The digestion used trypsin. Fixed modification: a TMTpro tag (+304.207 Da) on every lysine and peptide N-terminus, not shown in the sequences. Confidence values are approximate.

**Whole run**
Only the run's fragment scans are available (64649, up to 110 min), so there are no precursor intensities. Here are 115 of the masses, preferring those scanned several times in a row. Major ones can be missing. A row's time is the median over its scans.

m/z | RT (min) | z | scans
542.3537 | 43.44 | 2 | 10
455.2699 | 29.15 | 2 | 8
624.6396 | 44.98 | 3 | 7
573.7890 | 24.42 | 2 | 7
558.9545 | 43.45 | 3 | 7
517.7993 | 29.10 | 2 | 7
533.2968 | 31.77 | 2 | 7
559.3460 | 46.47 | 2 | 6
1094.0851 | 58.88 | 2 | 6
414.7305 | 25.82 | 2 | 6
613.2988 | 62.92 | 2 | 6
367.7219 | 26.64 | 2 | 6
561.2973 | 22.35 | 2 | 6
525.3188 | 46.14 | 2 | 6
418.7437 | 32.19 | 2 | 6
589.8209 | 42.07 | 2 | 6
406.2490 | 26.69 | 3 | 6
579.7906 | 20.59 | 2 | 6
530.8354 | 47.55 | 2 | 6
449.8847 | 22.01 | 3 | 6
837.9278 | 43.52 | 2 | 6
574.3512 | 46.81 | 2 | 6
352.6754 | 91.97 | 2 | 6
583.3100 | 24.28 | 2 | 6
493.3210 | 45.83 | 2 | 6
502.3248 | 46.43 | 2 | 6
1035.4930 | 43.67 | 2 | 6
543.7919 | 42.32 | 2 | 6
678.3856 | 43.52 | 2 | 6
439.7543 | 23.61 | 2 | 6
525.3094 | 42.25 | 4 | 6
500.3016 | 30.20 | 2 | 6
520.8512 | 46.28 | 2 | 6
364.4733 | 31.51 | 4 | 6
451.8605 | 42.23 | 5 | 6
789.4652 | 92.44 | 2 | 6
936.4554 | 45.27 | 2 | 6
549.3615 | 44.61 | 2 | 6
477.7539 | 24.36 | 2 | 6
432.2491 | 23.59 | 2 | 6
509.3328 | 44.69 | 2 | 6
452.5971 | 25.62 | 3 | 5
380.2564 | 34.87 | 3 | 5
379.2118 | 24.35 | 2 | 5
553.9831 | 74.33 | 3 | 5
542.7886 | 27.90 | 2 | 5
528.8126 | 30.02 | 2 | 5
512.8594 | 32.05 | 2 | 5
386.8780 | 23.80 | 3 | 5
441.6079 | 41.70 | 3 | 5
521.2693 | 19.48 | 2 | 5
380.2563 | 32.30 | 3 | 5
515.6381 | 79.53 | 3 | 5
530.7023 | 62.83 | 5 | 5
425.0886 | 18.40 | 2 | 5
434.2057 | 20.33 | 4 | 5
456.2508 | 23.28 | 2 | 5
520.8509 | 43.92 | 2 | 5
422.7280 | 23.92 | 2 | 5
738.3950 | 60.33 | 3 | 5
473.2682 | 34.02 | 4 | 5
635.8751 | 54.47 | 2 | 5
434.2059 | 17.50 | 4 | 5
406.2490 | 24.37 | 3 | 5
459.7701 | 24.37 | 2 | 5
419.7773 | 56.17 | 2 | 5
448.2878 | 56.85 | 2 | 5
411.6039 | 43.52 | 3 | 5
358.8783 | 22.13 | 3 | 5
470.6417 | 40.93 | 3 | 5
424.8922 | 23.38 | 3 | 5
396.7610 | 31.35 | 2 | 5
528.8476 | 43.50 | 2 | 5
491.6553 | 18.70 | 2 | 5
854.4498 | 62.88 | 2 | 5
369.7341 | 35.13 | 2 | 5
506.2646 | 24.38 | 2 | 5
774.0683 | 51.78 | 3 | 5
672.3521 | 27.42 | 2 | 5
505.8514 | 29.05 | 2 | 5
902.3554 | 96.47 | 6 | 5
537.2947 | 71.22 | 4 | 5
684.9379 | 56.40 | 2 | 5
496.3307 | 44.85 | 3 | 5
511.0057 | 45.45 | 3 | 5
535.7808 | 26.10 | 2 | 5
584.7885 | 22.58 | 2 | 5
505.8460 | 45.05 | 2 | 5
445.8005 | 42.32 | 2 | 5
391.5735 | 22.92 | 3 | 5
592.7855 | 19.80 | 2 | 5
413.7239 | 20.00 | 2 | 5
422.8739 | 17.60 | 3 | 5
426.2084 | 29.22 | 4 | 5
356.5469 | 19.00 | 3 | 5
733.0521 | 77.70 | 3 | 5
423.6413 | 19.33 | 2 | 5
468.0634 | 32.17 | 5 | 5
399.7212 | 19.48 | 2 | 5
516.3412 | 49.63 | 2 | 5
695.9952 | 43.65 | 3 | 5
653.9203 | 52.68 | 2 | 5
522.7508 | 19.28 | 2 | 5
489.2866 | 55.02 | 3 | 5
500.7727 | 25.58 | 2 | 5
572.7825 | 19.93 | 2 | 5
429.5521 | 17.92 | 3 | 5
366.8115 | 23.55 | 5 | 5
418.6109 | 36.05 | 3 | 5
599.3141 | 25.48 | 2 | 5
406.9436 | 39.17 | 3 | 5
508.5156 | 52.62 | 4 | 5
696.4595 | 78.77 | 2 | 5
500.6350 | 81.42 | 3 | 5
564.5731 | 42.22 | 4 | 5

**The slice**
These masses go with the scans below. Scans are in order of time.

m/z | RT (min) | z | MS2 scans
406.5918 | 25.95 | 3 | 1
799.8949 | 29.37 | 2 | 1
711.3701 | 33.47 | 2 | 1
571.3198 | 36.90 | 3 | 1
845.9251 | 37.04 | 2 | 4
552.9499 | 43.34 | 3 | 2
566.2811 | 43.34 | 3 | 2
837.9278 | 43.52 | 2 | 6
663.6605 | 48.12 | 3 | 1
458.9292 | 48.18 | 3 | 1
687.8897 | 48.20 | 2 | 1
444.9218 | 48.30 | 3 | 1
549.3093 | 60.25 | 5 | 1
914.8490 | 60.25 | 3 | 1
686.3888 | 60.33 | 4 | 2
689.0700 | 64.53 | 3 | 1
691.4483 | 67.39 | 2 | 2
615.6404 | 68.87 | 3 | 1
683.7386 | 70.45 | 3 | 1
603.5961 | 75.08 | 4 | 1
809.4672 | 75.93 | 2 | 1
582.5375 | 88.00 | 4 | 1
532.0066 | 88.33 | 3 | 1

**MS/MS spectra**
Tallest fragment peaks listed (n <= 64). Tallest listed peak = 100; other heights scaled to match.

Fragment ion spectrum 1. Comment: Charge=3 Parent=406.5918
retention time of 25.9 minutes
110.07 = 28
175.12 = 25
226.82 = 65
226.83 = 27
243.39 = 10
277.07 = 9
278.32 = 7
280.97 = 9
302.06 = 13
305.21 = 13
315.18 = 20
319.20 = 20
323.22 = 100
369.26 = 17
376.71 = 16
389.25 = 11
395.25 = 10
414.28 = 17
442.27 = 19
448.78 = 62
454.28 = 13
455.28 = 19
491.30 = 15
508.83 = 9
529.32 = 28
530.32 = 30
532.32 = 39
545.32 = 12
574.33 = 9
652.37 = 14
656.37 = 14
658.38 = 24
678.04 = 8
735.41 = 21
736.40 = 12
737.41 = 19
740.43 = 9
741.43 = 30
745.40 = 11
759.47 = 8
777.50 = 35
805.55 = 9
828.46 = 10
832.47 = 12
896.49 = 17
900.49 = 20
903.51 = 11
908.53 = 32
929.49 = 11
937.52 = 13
Putative IDs: no reliable match

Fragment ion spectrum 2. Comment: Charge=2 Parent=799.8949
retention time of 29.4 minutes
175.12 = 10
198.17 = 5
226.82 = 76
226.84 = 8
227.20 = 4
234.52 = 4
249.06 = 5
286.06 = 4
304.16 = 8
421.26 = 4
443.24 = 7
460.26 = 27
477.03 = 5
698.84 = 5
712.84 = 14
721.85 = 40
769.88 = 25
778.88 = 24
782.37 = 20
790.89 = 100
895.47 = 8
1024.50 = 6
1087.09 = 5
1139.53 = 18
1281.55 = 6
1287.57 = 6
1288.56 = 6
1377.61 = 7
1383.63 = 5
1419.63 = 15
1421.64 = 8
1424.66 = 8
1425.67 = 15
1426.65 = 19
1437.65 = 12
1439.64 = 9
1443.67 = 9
Putative IDs:
1. GGSGNFAEDRER, probability 90%
What each peak is:
- 175.12: y1
- 304.16: y2
- 443.24: y3-NH3
- 460.26: y3
- 712.84: b11 2+
- 790.89: parent-H2O 2+
- 895.47: b7
- 1024.50: b8
- 1139.53: b9
- 1424.66: b11

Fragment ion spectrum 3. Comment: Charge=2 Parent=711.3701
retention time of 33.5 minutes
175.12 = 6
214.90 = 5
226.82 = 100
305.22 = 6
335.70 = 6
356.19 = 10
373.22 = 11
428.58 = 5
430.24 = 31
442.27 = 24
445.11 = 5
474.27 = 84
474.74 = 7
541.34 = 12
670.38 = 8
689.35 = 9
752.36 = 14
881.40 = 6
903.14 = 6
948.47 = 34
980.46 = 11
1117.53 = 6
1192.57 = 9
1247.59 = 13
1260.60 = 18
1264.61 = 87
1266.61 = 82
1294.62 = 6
Putative IDs:
1. HVEYDTPTR, probability 99%
What each peak is:
- 175.12: y1
- 305.22: intact tag
- 356.19: y3-NH3
- 373.22: y3
- 442.27: b1
- 474.27: y4
- 474.74: b5 2+
- 541.34: b2
- 670.38: b3
- 752.36: y6
- 881.40: y7
- 948.47: b5
- 980.46: y8

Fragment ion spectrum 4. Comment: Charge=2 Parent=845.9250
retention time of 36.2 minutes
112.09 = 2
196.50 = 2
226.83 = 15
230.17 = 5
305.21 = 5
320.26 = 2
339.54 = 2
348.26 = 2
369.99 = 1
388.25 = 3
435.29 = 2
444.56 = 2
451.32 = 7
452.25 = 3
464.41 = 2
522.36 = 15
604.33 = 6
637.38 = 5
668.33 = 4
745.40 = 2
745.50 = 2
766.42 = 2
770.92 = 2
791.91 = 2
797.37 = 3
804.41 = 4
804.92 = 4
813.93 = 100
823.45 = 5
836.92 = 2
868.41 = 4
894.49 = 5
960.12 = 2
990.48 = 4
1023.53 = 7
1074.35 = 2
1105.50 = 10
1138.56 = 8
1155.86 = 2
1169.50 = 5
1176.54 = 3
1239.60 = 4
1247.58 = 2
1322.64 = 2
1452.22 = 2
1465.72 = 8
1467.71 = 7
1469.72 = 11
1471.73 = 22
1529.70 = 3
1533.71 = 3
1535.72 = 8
Putative IDs:
1. M(ox)TDEAGEDAK, probability 99%
What each peak is:
- 305.21: intact tag
- 451.32: y1
- 452.25: b1
- 522.36: y2
- 604.33: b3-CH4SO
- 637.38: y3
- 668.33: b3
- 766.42: y4
- 797.37: b4
- 804.41: b5-CH4SO
- 813.93: parent-CH4SO 2+
- 823.45: y5
- 836.92: parent-H2O 2+
- 868.41: b5
- 894.49: y6
- 990.48: b7-CH4SO
- 1023.53: y7
- 1105.50: b8-CH4SO
- 1138.56: y8
- 1169.50: b8
- 1176.54: b9-CH4SO
- 1239.60: y9

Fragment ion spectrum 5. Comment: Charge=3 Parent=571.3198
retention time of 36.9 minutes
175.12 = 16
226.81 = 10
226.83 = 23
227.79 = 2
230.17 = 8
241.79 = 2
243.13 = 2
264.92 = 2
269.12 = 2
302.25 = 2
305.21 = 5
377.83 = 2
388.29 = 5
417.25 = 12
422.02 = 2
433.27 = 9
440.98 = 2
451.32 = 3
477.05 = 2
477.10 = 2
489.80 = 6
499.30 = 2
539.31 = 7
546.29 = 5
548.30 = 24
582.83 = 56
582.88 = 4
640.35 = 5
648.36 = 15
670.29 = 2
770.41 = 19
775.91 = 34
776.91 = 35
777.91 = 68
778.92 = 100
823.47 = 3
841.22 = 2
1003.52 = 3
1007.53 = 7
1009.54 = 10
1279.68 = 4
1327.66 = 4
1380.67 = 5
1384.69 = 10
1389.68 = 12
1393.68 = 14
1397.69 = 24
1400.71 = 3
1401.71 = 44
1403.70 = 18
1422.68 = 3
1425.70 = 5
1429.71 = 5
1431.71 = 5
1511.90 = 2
Putative IDs:
1. QDGEKELER, probability 99%
What each peak is:
- 175.12: y1
- 305.21: intact tag
- 417.25: y3
- 433.27: b1
- 489.80: y5 2+
- 546.29: y4
- 548.30: b2
- 582.83: y7 2+
- 640.35: y8 2+
- 648.36: b6 2+
- 1279.68: y8

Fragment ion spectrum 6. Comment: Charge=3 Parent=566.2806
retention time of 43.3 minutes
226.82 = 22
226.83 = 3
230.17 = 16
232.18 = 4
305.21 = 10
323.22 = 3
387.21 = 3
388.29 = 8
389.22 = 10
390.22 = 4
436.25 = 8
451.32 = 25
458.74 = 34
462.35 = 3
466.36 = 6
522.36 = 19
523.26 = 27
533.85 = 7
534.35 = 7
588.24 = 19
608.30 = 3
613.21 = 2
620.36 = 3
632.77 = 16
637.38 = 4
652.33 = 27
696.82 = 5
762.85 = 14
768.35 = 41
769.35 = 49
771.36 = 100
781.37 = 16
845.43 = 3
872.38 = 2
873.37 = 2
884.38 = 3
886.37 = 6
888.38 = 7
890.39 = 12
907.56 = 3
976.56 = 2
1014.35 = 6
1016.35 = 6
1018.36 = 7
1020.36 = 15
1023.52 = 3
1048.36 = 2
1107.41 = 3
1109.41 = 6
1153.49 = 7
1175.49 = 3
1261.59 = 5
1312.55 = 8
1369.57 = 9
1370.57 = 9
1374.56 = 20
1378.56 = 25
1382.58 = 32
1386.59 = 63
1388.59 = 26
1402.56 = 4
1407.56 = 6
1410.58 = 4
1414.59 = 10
Against scan 4, this peptide measures about 5.98 Da heavier. Recurring here: scan 4's y1, y2 and y3. Shifted by that mass: that scan's b8 to 1175.49.
Putative IDs:
1. MTDEAGEDAK with a sodium ion in place of a proton (+21.982 Da); the site is not settled, probability 90%
What each peak is:
- 305.21: intact tag
- 436.25: b1
- 451.32: y1
- 458.74: y6 2+
- 522.36: y2
- 523.26: y7 2+
- 620.36: y3-NH3
- 637.38: y3
- 652.33: b3
- 781.37: b4
- 845.43: y5
- 1175.49: b8
- 1261.59: y9

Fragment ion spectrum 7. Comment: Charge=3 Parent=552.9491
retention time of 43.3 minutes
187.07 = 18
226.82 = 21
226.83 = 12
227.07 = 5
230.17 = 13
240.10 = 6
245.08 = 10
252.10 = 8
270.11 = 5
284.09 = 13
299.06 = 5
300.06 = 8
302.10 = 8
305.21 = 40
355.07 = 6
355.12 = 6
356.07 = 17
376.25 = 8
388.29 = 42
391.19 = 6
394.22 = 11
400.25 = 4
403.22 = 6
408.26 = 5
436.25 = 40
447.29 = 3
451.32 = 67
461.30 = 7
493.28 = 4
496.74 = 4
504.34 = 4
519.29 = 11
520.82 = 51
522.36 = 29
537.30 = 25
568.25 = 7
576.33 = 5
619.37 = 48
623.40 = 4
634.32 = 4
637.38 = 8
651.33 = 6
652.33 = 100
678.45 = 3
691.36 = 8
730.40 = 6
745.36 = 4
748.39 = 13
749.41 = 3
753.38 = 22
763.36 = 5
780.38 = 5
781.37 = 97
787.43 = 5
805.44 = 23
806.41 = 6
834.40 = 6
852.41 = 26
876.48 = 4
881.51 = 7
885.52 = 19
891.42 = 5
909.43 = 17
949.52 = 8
Against scan 6, this peptide measures about 39.99 Da lighter. Recurring here: that scan's b1, b3, b4, y1 and y2. Shifted by that mass: scan 6's y5 to 805.44.
Putative IDs:
1. MTDEAGED(-h2o)AK, probability 75%
2. MTDEAGE(-h2o)DAK, probability 15%
Localization is not certain.
What each peak is, assuming the first:
- 187.07: int GE
- 227.07: int ED(-h2o)
- 245.08: int DE
- 284.09: int GED(-h2o)
- 305.21: intact tag
- 355.12: int AGED(-h2o)
- 394.22: y5-H2O 2+
- 403.22: y5 2+
- 408.26: a1
- 436.25: b1
- 451.32: y1
- 504.34: y2-H2O
- 519.29: b2-H2O
- 522.36: y2
- 537.30: b2
- 619.37: y3
- 634.32: b3-H2O
- 652.33: b3
- 730.40: y4-H2O
- 753.38: a4
- 763.36: b4-H2O
- 781.37: b4
- 787.43: y5-H2O
- 805.44: y5
- 834.40: b5-H2O
- 852.41: b5
- 876.48: y6
- 891.42: b6-H2O
- 909.43: b6

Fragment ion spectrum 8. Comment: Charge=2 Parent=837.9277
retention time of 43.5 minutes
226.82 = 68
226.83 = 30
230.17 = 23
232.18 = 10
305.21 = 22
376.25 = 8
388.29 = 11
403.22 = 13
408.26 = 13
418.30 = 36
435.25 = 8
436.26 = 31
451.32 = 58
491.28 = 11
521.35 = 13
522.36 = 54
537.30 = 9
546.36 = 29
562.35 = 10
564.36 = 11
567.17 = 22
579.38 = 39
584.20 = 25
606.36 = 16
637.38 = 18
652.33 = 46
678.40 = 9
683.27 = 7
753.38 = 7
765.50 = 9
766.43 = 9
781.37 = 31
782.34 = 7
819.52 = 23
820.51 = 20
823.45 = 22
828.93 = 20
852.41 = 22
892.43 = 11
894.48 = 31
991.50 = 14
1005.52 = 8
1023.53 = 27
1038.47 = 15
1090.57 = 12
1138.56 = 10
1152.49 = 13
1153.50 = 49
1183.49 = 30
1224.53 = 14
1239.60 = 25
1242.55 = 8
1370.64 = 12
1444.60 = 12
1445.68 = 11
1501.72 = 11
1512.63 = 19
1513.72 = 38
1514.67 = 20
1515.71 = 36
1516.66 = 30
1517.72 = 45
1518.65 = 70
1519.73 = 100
Compared with scan 4, the neutral mass is about 15.99 Da lighter. Recurring here: scan 4's y2, y3, y4, y5, y6, y7, y8 and y9. Moved by the same mass: that scan's b1 to 436.26, b3 to 652.33, b4 to 781.37, b5 to 852.41, b8 to 1153.50.
Putative IDs:
1. MTDEAGEDAK, probability 99%
What each peak is:
- 305.21: intact tag
- 408.26: a1
- 436.26: b1
- 451.32: y1
- 522.36: y2
- 537.30: b2
- 637.38: y3
- 652.33: b3
- 753.38: a4
- 766.43: y4
- 781.37: b4
- 823.45: y5
- 828.93: parent-H2O 2+
- 852.41: b5
- 894.48: y6
- 1005.52: y7-H2O
- 1023.53: y7
- 1038.47: b7
- 1138.56: y8
- 1153.50: b8
- 1224.53: b9
- 1239.60: y9

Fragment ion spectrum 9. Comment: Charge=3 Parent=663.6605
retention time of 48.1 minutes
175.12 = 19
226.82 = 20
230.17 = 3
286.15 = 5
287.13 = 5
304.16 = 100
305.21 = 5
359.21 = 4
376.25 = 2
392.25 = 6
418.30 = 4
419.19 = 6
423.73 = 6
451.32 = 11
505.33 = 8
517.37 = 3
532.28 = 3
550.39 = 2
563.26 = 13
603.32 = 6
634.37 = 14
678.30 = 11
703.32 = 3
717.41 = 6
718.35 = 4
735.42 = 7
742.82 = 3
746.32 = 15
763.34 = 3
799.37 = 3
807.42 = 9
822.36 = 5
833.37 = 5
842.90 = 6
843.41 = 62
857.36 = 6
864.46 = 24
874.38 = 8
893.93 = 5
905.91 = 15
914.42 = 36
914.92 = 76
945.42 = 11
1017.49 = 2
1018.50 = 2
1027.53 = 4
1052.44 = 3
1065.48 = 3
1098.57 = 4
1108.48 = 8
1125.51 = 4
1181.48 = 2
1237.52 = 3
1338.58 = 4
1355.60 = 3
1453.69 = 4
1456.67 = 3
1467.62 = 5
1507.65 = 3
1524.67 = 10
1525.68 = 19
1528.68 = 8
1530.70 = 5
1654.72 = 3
Putative IDs:
1. SIETEYAQGMRDER, probability 99%
What each peak is:
- 175.12: y1
- 286.15: y2-H2O
- 287.13: y2-NH3
- 304.16: y2
- 305.21: intact tag
- 392.25: b1
- 419.19: y3
- 505.33: b2
- 563.26: y9 2+
- 634.37: b3
- 678.30: y11 2+
- 717.41: b4-H2O
- 735.42: b4
- 742.82: y12 2+
- 746.32: y6-NH3
- 763.34: y6
- 799.37: y13 2+
- 843.41: b12 2+
- 864.46: b5
- 874.38: y7-NH3
- 945.42: y8-NH3
- 1027.53: b6
- 1098.57: b7
- 1108.48: y9-NH3
- 1125.51: y9
- 1237.52: y10-NH3
- 1338.58: y11-NH3
- 1355.60: y11
- 1467.62: y12-NH3

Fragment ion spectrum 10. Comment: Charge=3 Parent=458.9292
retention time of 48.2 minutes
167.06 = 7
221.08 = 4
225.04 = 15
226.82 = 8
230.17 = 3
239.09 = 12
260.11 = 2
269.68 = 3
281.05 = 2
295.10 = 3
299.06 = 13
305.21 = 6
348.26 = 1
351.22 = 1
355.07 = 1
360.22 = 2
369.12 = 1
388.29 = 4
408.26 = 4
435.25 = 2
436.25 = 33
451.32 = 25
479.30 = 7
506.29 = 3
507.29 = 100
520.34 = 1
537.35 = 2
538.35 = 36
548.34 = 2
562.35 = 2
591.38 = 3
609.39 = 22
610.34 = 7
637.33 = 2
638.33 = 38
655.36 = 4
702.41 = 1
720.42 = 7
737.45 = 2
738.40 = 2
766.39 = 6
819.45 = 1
Putative IDs:
1. MAMQASK, probability 99%
What each peak is:
- 260.11: int MQ
- 269.68: y2 2+
- 305.21: intact tag
- 360.22: y4-H2O 2+
- 408.26: a1
- 436.25: b1
- 451.32: y1
- 479.30: a2
- 507.29: b2
- 520.34: y2-H2O
- 538.35: y2
- 591.38: y3-H2O
- 609.39: y3
- 610.34: a3
- 638.33: b3
- 720.42: y4-NH3
- 737.45: y4
- 738.40: a4
- 766.39: b4

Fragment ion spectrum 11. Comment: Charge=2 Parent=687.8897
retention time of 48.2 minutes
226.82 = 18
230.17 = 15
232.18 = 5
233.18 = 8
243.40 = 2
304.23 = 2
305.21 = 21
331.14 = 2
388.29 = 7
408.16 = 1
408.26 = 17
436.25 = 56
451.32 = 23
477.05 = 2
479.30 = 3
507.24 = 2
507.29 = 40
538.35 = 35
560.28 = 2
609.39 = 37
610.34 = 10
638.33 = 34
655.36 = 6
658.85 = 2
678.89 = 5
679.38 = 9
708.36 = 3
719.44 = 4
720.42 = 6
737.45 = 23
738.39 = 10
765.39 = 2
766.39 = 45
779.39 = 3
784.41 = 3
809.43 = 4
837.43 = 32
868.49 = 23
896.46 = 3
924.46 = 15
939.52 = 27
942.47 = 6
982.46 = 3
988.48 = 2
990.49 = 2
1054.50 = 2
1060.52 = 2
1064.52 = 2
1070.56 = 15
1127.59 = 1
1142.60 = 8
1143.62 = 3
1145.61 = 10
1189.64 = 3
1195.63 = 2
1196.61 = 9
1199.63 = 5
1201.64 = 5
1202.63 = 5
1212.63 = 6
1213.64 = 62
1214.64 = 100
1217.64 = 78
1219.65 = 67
Same neutral mass as scan 10, at another charge and at about the same time. Recurring here: scan 10's b1, b2, b3, b4, y1, y2, y3 and y4.
Putative IDs:
1. MAMQASK, probability 99%
What each peak is:
- 305.21: intact tag
- 331.14: int AMQ
- 408.26: a1
- 436.25: b1
- 451.32: y1
- 479.30: a2
- 507.29: b2
- 538.35: y2
- 609.39: y3
- 610.34: a3
- 638.33: b3
- 678.89: parent-H2O 2+
- 679.38: parent-NH3 2+
- 719.44: y4-H2O
- 720.42: y4-NH3
- 737.45: y4
- 738.39: a4
- 766.39: b4
- 809.43: a5
- 837.43: b5
- 868.49: y5
- 896.46: a6
- 924.46: b6
- 939.52: y6

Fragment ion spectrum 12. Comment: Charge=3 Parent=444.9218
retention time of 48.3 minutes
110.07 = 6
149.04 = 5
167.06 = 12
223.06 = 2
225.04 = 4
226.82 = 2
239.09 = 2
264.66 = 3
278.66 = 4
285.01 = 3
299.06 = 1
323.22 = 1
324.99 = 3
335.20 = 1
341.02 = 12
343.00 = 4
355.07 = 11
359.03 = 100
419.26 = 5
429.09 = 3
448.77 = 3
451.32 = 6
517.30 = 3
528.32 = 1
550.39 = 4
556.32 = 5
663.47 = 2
Putative IDs: none found

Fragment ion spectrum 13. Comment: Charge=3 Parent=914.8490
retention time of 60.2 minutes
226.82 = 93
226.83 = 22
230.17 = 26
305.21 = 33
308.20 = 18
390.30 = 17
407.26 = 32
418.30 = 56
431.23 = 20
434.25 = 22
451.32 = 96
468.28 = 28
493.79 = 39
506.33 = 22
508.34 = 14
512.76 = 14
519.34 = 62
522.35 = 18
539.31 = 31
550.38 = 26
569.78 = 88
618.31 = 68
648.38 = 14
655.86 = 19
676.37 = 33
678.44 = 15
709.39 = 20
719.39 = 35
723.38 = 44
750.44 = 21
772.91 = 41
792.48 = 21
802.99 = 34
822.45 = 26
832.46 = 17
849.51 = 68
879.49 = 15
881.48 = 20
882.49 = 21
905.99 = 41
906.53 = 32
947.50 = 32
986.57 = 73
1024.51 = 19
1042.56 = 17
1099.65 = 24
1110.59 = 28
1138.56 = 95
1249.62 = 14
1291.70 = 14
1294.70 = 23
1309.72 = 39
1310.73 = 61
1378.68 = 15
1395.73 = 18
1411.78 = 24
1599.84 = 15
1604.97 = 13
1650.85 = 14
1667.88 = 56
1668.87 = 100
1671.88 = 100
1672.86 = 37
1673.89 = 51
Putative IDs:
1. YAHAGGYNPPIVVIHGNQVK, probability 99%
What each peak is:
- 305.21: intact tag
- 308.20: int PPI
- 407.26: int PPIV
- 431.23: b6 2+
- 451.32: y1
- 468.28: b1
- 493.79: y6 2+
- 506.33: int PPIVV
- 512.76: b7 2+
- 539.31: b2
- 550.38: y2
- 569.78: b8 2+
- 618.31: b9 2+
- 648.38: a3
- 676.37: b3
- 678.44: y3
- 723.38: b11 2+
- 772.91: b12 2+
- 792.48: y4
- 802.99: y12 2+
- 822.45: b13 2+
- 849.51: y5
- 986.57: y6
- 1024.51: b7
- 1099.65: y7
- 1138.56: b8
- 1604.97: y12

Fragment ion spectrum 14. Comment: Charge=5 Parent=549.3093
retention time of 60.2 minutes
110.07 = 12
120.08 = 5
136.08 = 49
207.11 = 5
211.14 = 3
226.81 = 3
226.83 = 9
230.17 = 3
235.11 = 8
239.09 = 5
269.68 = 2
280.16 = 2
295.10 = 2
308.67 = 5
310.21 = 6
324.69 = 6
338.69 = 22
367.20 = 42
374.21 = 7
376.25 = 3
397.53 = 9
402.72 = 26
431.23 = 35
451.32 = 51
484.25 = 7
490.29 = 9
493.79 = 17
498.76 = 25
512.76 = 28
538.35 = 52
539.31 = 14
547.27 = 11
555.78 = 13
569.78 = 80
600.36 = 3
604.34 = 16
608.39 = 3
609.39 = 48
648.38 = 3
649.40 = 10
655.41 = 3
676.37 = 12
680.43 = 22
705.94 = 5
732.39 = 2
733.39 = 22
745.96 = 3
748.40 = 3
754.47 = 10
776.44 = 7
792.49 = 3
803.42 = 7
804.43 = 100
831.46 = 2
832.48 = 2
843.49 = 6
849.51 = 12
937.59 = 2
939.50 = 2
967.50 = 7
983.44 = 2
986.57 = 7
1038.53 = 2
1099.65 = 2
The same neutral mass as scan 13, in a different charge state and at about the same time. Recurring here: scan 13's b7 2+, b8 2+, y1, y4, y5, y6, y6 2+ and y7.
Putative IDs:
1. YAHAGGYNPPIVVIHGNQVK, probability 90%
What each peak is:
- 110.07: imm(H)
- 136.08: imm(Y)
- 211.14: int PI
- 310.21: int PIV
- 338.69: b3 2+
- 374.21: b4 2+
- 402.72: b5 2+
- 431.23: b6 2+
- 451.32: y1
- 493.79: y6 2+
- 512.76: b7 2+
- 539.31: b2
- 569.78: b8 2+
- 648.38: a3
- 649.40: y9 2+
- 676.37: b3
- 705.94: y10 2+
- 745.96: y11-NH3 2+
- 754.47: y11 2+
- 776.44: a5
- 792.49: y4
- 804.43: b5
- 832.48: y5-NH3
- 849.51: y5
- 986.57: y6
- 1099.65: y7
Another precursor seems to contribute: ANWGAYAASK [z=3] - b2 490.29, y2 538.35, y3 609.39, y4 680.43, b4 733.39, y5 843.49, b6 967.50, b7 1038.53

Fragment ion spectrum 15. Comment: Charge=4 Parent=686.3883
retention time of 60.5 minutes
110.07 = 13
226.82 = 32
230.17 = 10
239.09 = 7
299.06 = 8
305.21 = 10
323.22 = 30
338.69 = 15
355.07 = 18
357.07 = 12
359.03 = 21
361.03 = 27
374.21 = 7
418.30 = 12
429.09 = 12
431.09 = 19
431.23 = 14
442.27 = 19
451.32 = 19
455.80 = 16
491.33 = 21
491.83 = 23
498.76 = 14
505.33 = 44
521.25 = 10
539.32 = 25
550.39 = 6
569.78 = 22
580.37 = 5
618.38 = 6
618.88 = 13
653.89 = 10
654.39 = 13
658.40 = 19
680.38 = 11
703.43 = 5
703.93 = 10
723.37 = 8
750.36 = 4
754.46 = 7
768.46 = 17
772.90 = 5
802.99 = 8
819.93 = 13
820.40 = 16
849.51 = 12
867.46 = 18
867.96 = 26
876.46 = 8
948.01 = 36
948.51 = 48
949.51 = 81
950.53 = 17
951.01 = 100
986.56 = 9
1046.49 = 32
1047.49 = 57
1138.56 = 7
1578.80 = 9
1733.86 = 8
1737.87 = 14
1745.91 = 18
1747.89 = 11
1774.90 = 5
Same neutral mass as scan 13, in a different charge state and at about the same time. Shared peaks include that scan's b8 2+, b11 2+, b12 2+, y1, y2, y5, y6 and y12 2+.
Putative IDs:
1. YAHAGGYNPPIVVIHGNQVK, probability 99%
What each peak is:
- 110.07: imm(H)
- 305.21: intact tag
- 338.69: b3 2+
- 374.21: b4 2+
- 431.23: b6 2+
- 451.32: y1
- 539.32: b2
- 550.39: y2
- 569.78: b8 2+
- 723.37: b11 2+
- 754.46: y11 2+
- 772.90: b12 2+
- 802.99: y12 2+
- 849.51: y5
- 986.56: y6
- 1138.56: b8

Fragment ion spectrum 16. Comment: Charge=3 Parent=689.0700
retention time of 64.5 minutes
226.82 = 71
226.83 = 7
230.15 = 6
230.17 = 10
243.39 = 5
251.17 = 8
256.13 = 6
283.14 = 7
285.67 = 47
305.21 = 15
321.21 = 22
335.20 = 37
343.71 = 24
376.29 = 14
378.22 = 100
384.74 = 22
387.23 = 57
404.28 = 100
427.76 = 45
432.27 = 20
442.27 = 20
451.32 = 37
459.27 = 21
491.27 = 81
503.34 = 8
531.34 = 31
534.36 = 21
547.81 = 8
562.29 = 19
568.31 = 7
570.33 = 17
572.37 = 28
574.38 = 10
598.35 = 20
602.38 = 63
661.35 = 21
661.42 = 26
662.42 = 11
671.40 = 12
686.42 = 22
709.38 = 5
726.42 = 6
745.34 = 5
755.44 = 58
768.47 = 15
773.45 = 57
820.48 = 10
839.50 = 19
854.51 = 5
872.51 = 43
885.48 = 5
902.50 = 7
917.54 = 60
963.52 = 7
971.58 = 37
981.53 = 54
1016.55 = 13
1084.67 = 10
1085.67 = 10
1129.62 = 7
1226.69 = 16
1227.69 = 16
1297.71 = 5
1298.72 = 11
Putative IDs:
1. VPANSVVIPGTQM(ox)K, probability 99%
What each peak is:
- 256.13: int PGT
- 283.14: int PAN
- 305.21: intact tag
- 376.29: a1
- 404.28: b1
- 451.32: y1
- 459.27: y6-CH4SO 2+
- 491.27: y6 2+
- 534.36: y2-CH4SO
- 547.81: y7 2+
- 568.31: int PANSVV
- 572.37: b3
- 598.35: y2
- 662.42: y3-CH4SO
- 686.42: b4
- 709.38: y3-NH3
- 726.42: y3
- 755.44: b5-H2O
- 773.45: b5
- 820.48: y5-CH4SO
- 854.51: b6-H2O
- 872.51: b6
- 917.54: y6-CH4SO
- 963.52: y6-H2O
- 971.58: b7
- 981.53: y6
- 1084.67: b8
- 1085.67: b8 isotope

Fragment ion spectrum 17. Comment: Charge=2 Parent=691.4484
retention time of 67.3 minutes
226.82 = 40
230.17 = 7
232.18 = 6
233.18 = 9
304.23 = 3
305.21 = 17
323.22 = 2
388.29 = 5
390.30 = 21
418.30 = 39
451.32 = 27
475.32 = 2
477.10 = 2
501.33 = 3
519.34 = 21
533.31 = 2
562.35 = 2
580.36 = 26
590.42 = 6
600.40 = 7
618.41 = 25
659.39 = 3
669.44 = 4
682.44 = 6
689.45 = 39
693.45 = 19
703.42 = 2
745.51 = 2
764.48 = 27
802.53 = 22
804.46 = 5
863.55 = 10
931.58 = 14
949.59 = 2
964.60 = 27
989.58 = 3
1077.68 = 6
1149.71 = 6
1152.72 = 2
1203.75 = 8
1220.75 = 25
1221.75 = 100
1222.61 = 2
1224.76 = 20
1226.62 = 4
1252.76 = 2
Putative IDs:
1. ITVAIEK, probability 98%
What each peak is:
- 305.21: intact tag
- 390.30: a1
- 418.30: b1
- 451.32: y1
- 501.33: b2-H2O
- 519.34: b2
- 562.35: y2-H2O
- 580.36: y2
- 590.42: a3
- 600.40: b3-H2O
- 618.41: b3
- 682.44: parent-H2O 2+
- 689.45: b4
- 693.45: y3
- 764.48: y4
- 802.53: b5
- 863.55: y5
- 931.58: b6
- 964.60: y6

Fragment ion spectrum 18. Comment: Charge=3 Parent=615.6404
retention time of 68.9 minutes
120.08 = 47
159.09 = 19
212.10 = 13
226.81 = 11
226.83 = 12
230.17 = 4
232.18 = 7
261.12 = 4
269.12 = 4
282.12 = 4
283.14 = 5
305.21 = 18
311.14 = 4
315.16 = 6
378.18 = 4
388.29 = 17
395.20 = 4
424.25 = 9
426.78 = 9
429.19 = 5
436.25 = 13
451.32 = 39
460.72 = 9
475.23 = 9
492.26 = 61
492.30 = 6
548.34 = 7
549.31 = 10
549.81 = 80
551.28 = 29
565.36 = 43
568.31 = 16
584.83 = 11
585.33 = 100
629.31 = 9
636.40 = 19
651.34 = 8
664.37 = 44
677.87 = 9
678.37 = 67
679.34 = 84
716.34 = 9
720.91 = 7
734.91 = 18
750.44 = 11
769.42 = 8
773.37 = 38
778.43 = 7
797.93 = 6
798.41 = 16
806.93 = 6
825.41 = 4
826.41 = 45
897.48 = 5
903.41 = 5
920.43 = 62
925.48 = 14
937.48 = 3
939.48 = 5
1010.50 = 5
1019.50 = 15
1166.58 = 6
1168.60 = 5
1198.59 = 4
Putative IDs:
1. MDQFVFGSHPYGR, probability 99%
What each peak is:
- 120.08: imm(F)
- 261.12: int PY
- 282.12: int GSH
- 305.21: intact tag
- 315.16: y5 2+
- 378.18: y3-NH3
- 395.20: y3
- 429.19: int FGSH
- 436.25: b1
- 460.72: y8 2+
- 475.23: y4-NH3
- 492.26: y4
- 551.28: b2
- 629.31: y5
- 651.34: a3
- 679.34: b3
- 716.34: y6
- 773.37: y7
- 798.41: a4
- 826.41: b4
- 897.48: a5
- 903.41: y8-NH3
- 920.43: y8
- 925.48: b5
- 1019.50: y9
- 1166.58: y10
- 1198.59: b8-H2O

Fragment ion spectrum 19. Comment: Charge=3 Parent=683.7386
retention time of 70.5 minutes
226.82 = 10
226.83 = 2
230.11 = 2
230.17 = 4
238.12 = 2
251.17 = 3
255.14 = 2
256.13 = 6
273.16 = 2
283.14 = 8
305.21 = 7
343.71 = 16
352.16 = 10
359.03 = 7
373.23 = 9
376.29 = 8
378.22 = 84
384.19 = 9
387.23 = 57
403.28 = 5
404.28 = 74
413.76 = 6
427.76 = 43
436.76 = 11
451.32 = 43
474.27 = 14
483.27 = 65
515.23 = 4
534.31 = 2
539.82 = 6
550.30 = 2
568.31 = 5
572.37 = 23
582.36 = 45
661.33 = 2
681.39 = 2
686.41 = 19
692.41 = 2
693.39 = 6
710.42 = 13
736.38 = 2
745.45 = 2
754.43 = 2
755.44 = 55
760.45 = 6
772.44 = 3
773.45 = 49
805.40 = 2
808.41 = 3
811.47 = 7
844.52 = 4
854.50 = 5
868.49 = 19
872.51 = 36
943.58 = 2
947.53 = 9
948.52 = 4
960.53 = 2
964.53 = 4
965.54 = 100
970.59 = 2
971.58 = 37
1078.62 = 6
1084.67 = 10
Relative to scan 16, this peptide measures about 15.99 Da lighter. Recurring here: scan 16's b1, b3, b4, b5, b6, b7, b8 and y1. Shifted by that mass, divided by the ion's charge: scan 16's y2 to 582.36, y3 to 710.42, y6 to 965.54, y6 2+ to 483.27, y7 2+ to 539.82.
Putative IDs:
1. VPANSVVIPGTQMK, probability 99%
What each peak is:
- 230.11: int TQ
- 238.12: int PGT-H2O
- 256.13: int PGT
- 283.14: int PAN
- 305.21: intact tag
- 376.29: a1
- 384.19: int PGTQ
- 404.28: b1
- 451.32: y1
- 474.27: y6-H2O 2+
- 483.27: y6 2+
- 515.23: int PGTQM
- 539.82: y7 2+
- 568.31: int PANSVV
- 572.37: b3
- 582.36: y2
- 686.41: b4
- 692.41: y3-H2O
- 693.39: y3-NH3
- 710.42: y3
- 745.45: a5
- 755.44: b5-H2O
- 773.45: b5
- 811.47: y4
- 844.52: a6
- 854.50: b6-H2O
- 868.49: y5
- 872.51: b6
- 943.58: a7
- 947.53: y6-H2O
- 948.52: y6-NH3
- 965.54: y6
- 971.58: b7
- 1078.62: y7
- 1084.67: b8

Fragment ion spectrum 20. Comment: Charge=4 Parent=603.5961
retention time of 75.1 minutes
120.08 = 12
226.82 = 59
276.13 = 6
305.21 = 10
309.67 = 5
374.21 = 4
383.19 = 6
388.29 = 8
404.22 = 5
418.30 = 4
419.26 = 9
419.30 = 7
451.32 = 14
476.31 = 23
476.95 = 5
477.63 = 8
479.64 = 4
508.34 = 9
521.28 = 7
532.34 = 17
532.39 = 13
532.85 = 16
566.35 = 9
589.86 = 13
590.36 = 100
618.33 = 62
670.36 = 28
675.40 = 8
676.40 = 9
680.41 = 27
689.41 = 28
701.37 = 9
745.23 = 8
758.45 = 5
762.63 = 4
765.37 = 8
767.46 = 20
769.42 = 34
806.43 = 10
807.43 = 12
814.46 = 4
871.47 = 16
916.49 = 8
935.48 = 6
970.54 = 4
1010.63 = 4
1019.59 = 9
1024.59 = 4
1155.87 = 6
Putative IDs:
1. KVDIDPTVGLM(ox)PFQAR, probability 99%
What each peak is:
- 120.08: imm(F)
- 276.13: int FQ
- 305.21: intact tag
- 309.67: y5 2+
- 374.21: y3
- 383.19: y6 2+
- 476.31: b3 2+
- 521.28: y4
- 532.85: b4 2+
- 590.36: b5 2+
- 618.33: y5
- 680.41: b7-H2O 2+
- 689.41: b7 2+
- 701.37: y6-CH4SO
- 758.45: b9-H2O 2+
- 765.37: y6
- 767.46: b9 2+
- 871.47: y8-CH4SO
- 935.48: y8
- 970.54: y9-CH4SO

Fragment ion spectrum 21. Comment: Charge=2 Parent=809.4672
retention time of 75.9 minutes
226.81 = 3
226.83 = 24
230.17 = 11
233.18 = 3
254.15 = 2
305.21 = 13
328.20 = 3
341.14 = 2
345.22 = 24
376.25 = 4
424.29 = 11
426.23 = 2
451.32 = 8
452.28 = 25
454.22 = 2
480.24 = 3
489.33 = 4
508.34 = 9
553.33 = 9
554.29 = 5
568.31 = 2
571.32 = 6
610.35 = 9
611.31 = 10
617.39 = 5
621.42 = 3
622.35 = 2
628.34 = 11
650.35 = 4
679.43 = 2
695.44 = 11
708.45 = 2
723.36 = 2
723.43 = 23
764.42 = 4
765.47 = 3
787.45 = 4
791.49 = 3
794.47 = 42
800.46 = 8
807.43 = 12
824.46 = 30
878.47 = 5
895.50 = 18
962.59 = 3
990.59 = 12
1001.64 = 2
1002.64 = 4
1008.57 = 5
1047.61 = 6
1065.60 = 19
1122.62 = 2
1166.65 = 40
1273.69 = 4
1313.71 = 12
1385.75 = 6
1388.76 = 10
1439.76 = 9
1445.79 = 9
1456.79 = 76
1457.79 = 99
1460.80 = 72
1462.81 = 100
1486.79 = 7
Putative IDs:
1. FTGLAPVGPEGLR, probability 99%
What each peak is:
- 254.15: int PVG
- 305.21: intact tag
- 328.20: y3-NH3
- 341.14: int GPEG
- 345.22: y3
- 424.29: a1
- 452.28: b1
- 480.24: int PVGPE
- 553.33: b2
- 554.29: y5-NH3
- 571.32: y5
- 610.35: b3
- 611.31: y6-NH3
- 628.34: y6
- 695.44: a4
- 723.43: b4
- 794.47: b5
- 800.46: parent-H2O 2+
- 807.43: y8-NH3
- 824.46: y8
- 878.47: y9-NH3
- 895.50: y9
- 962.59: a7
- 990.59: b7
- 1008.57: y10
- 1047.61: b8
- 1065.60: y11
- 1166.65: y12

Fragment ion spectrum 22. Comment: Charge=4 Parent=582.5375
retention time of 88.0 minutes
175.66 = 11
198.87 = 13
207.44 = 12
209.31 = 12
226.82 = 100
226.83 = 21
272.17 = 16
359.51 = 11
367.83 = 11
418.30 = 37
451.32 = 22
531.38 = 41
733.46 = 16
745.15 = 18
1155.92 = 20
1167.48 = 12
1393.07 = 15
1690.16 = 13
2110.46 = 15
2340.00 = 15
Putative IDs: unknown

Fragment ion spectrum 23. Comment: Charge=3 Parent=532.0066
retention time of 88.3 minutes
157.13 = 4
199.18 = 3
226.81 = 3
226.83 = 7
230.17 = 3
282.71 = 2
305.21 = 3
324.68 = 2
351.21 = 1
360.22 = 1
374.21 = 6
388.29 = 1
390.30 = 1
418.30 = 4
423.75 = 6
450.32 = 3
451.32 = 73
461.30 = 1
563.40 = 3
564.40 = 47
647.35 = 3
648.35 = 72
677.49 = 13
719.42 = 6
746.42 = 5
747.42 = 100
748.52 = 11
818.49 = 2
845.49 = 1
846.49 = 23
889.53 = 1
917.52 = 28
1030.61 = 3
Putative IDs:
1. LDDVVALIK, probability 99%
What each peak is:
- 282.71: y2 2+
- 305.21: intact tag
- 390.30: a1
- 418.30: b1
- 451.32: y1
- 564.40: y2
- 648.35: b3
- 677.49: y3
- 719.42: a4
- 747.42: b4
- 748.52: y4
- 818.49: a5
- 846.49: b5
- 889.53: a6
- 917.52: b6
- 1030.61: b7

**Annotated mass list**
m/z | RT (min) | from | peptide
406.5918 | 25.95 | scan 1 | unassigned
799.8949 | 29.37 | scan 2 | GGSGNFAEDRER
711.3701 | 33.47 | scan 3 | HVEYDTPTR
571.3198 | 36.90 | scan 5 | QDGEKELER
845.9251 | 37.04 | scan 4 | M(ox)TDEAGEDAK
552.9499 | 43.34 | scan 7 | MTDEAGED(-h2o)AK (site uncertain)
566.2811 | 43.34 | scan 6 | MTDEAGEDAK + a sodium ion in place of a proton (+21.982 Da) (site open)
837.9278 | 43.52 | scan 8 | MTDEAGEDAK
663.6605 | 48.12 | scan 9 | SIETEYAQGMRDER
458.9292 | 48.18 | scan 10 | MAMQASK
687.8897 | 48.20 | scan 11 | MAMQASK
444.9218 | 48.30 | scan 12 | unassigned
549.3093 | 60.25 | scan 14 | YAHAGGYNPPIVVIHGNQVK
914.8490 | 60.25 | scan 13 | YAHAGGYNPPIVVIHGNQVK
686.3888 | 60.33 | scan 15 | YAHAGGYNPPIVVIHGNQVK
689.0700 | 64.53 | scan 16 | VPANSVVIPGTQM(ox)K
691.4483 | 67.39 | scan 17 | ITVAIEK
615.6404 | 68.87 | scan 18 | MDQFVFGSHPYGR
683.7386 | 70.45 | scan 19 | VPANSVVIPGTQMK
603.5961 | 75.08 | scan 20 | KVDIDPTVGLM(ox)PFQAR
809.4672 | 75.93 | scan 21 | FTGLAPVGPEGLR
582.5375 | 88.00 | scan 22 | unassigned
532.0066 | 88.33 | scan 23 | LDDVVALIK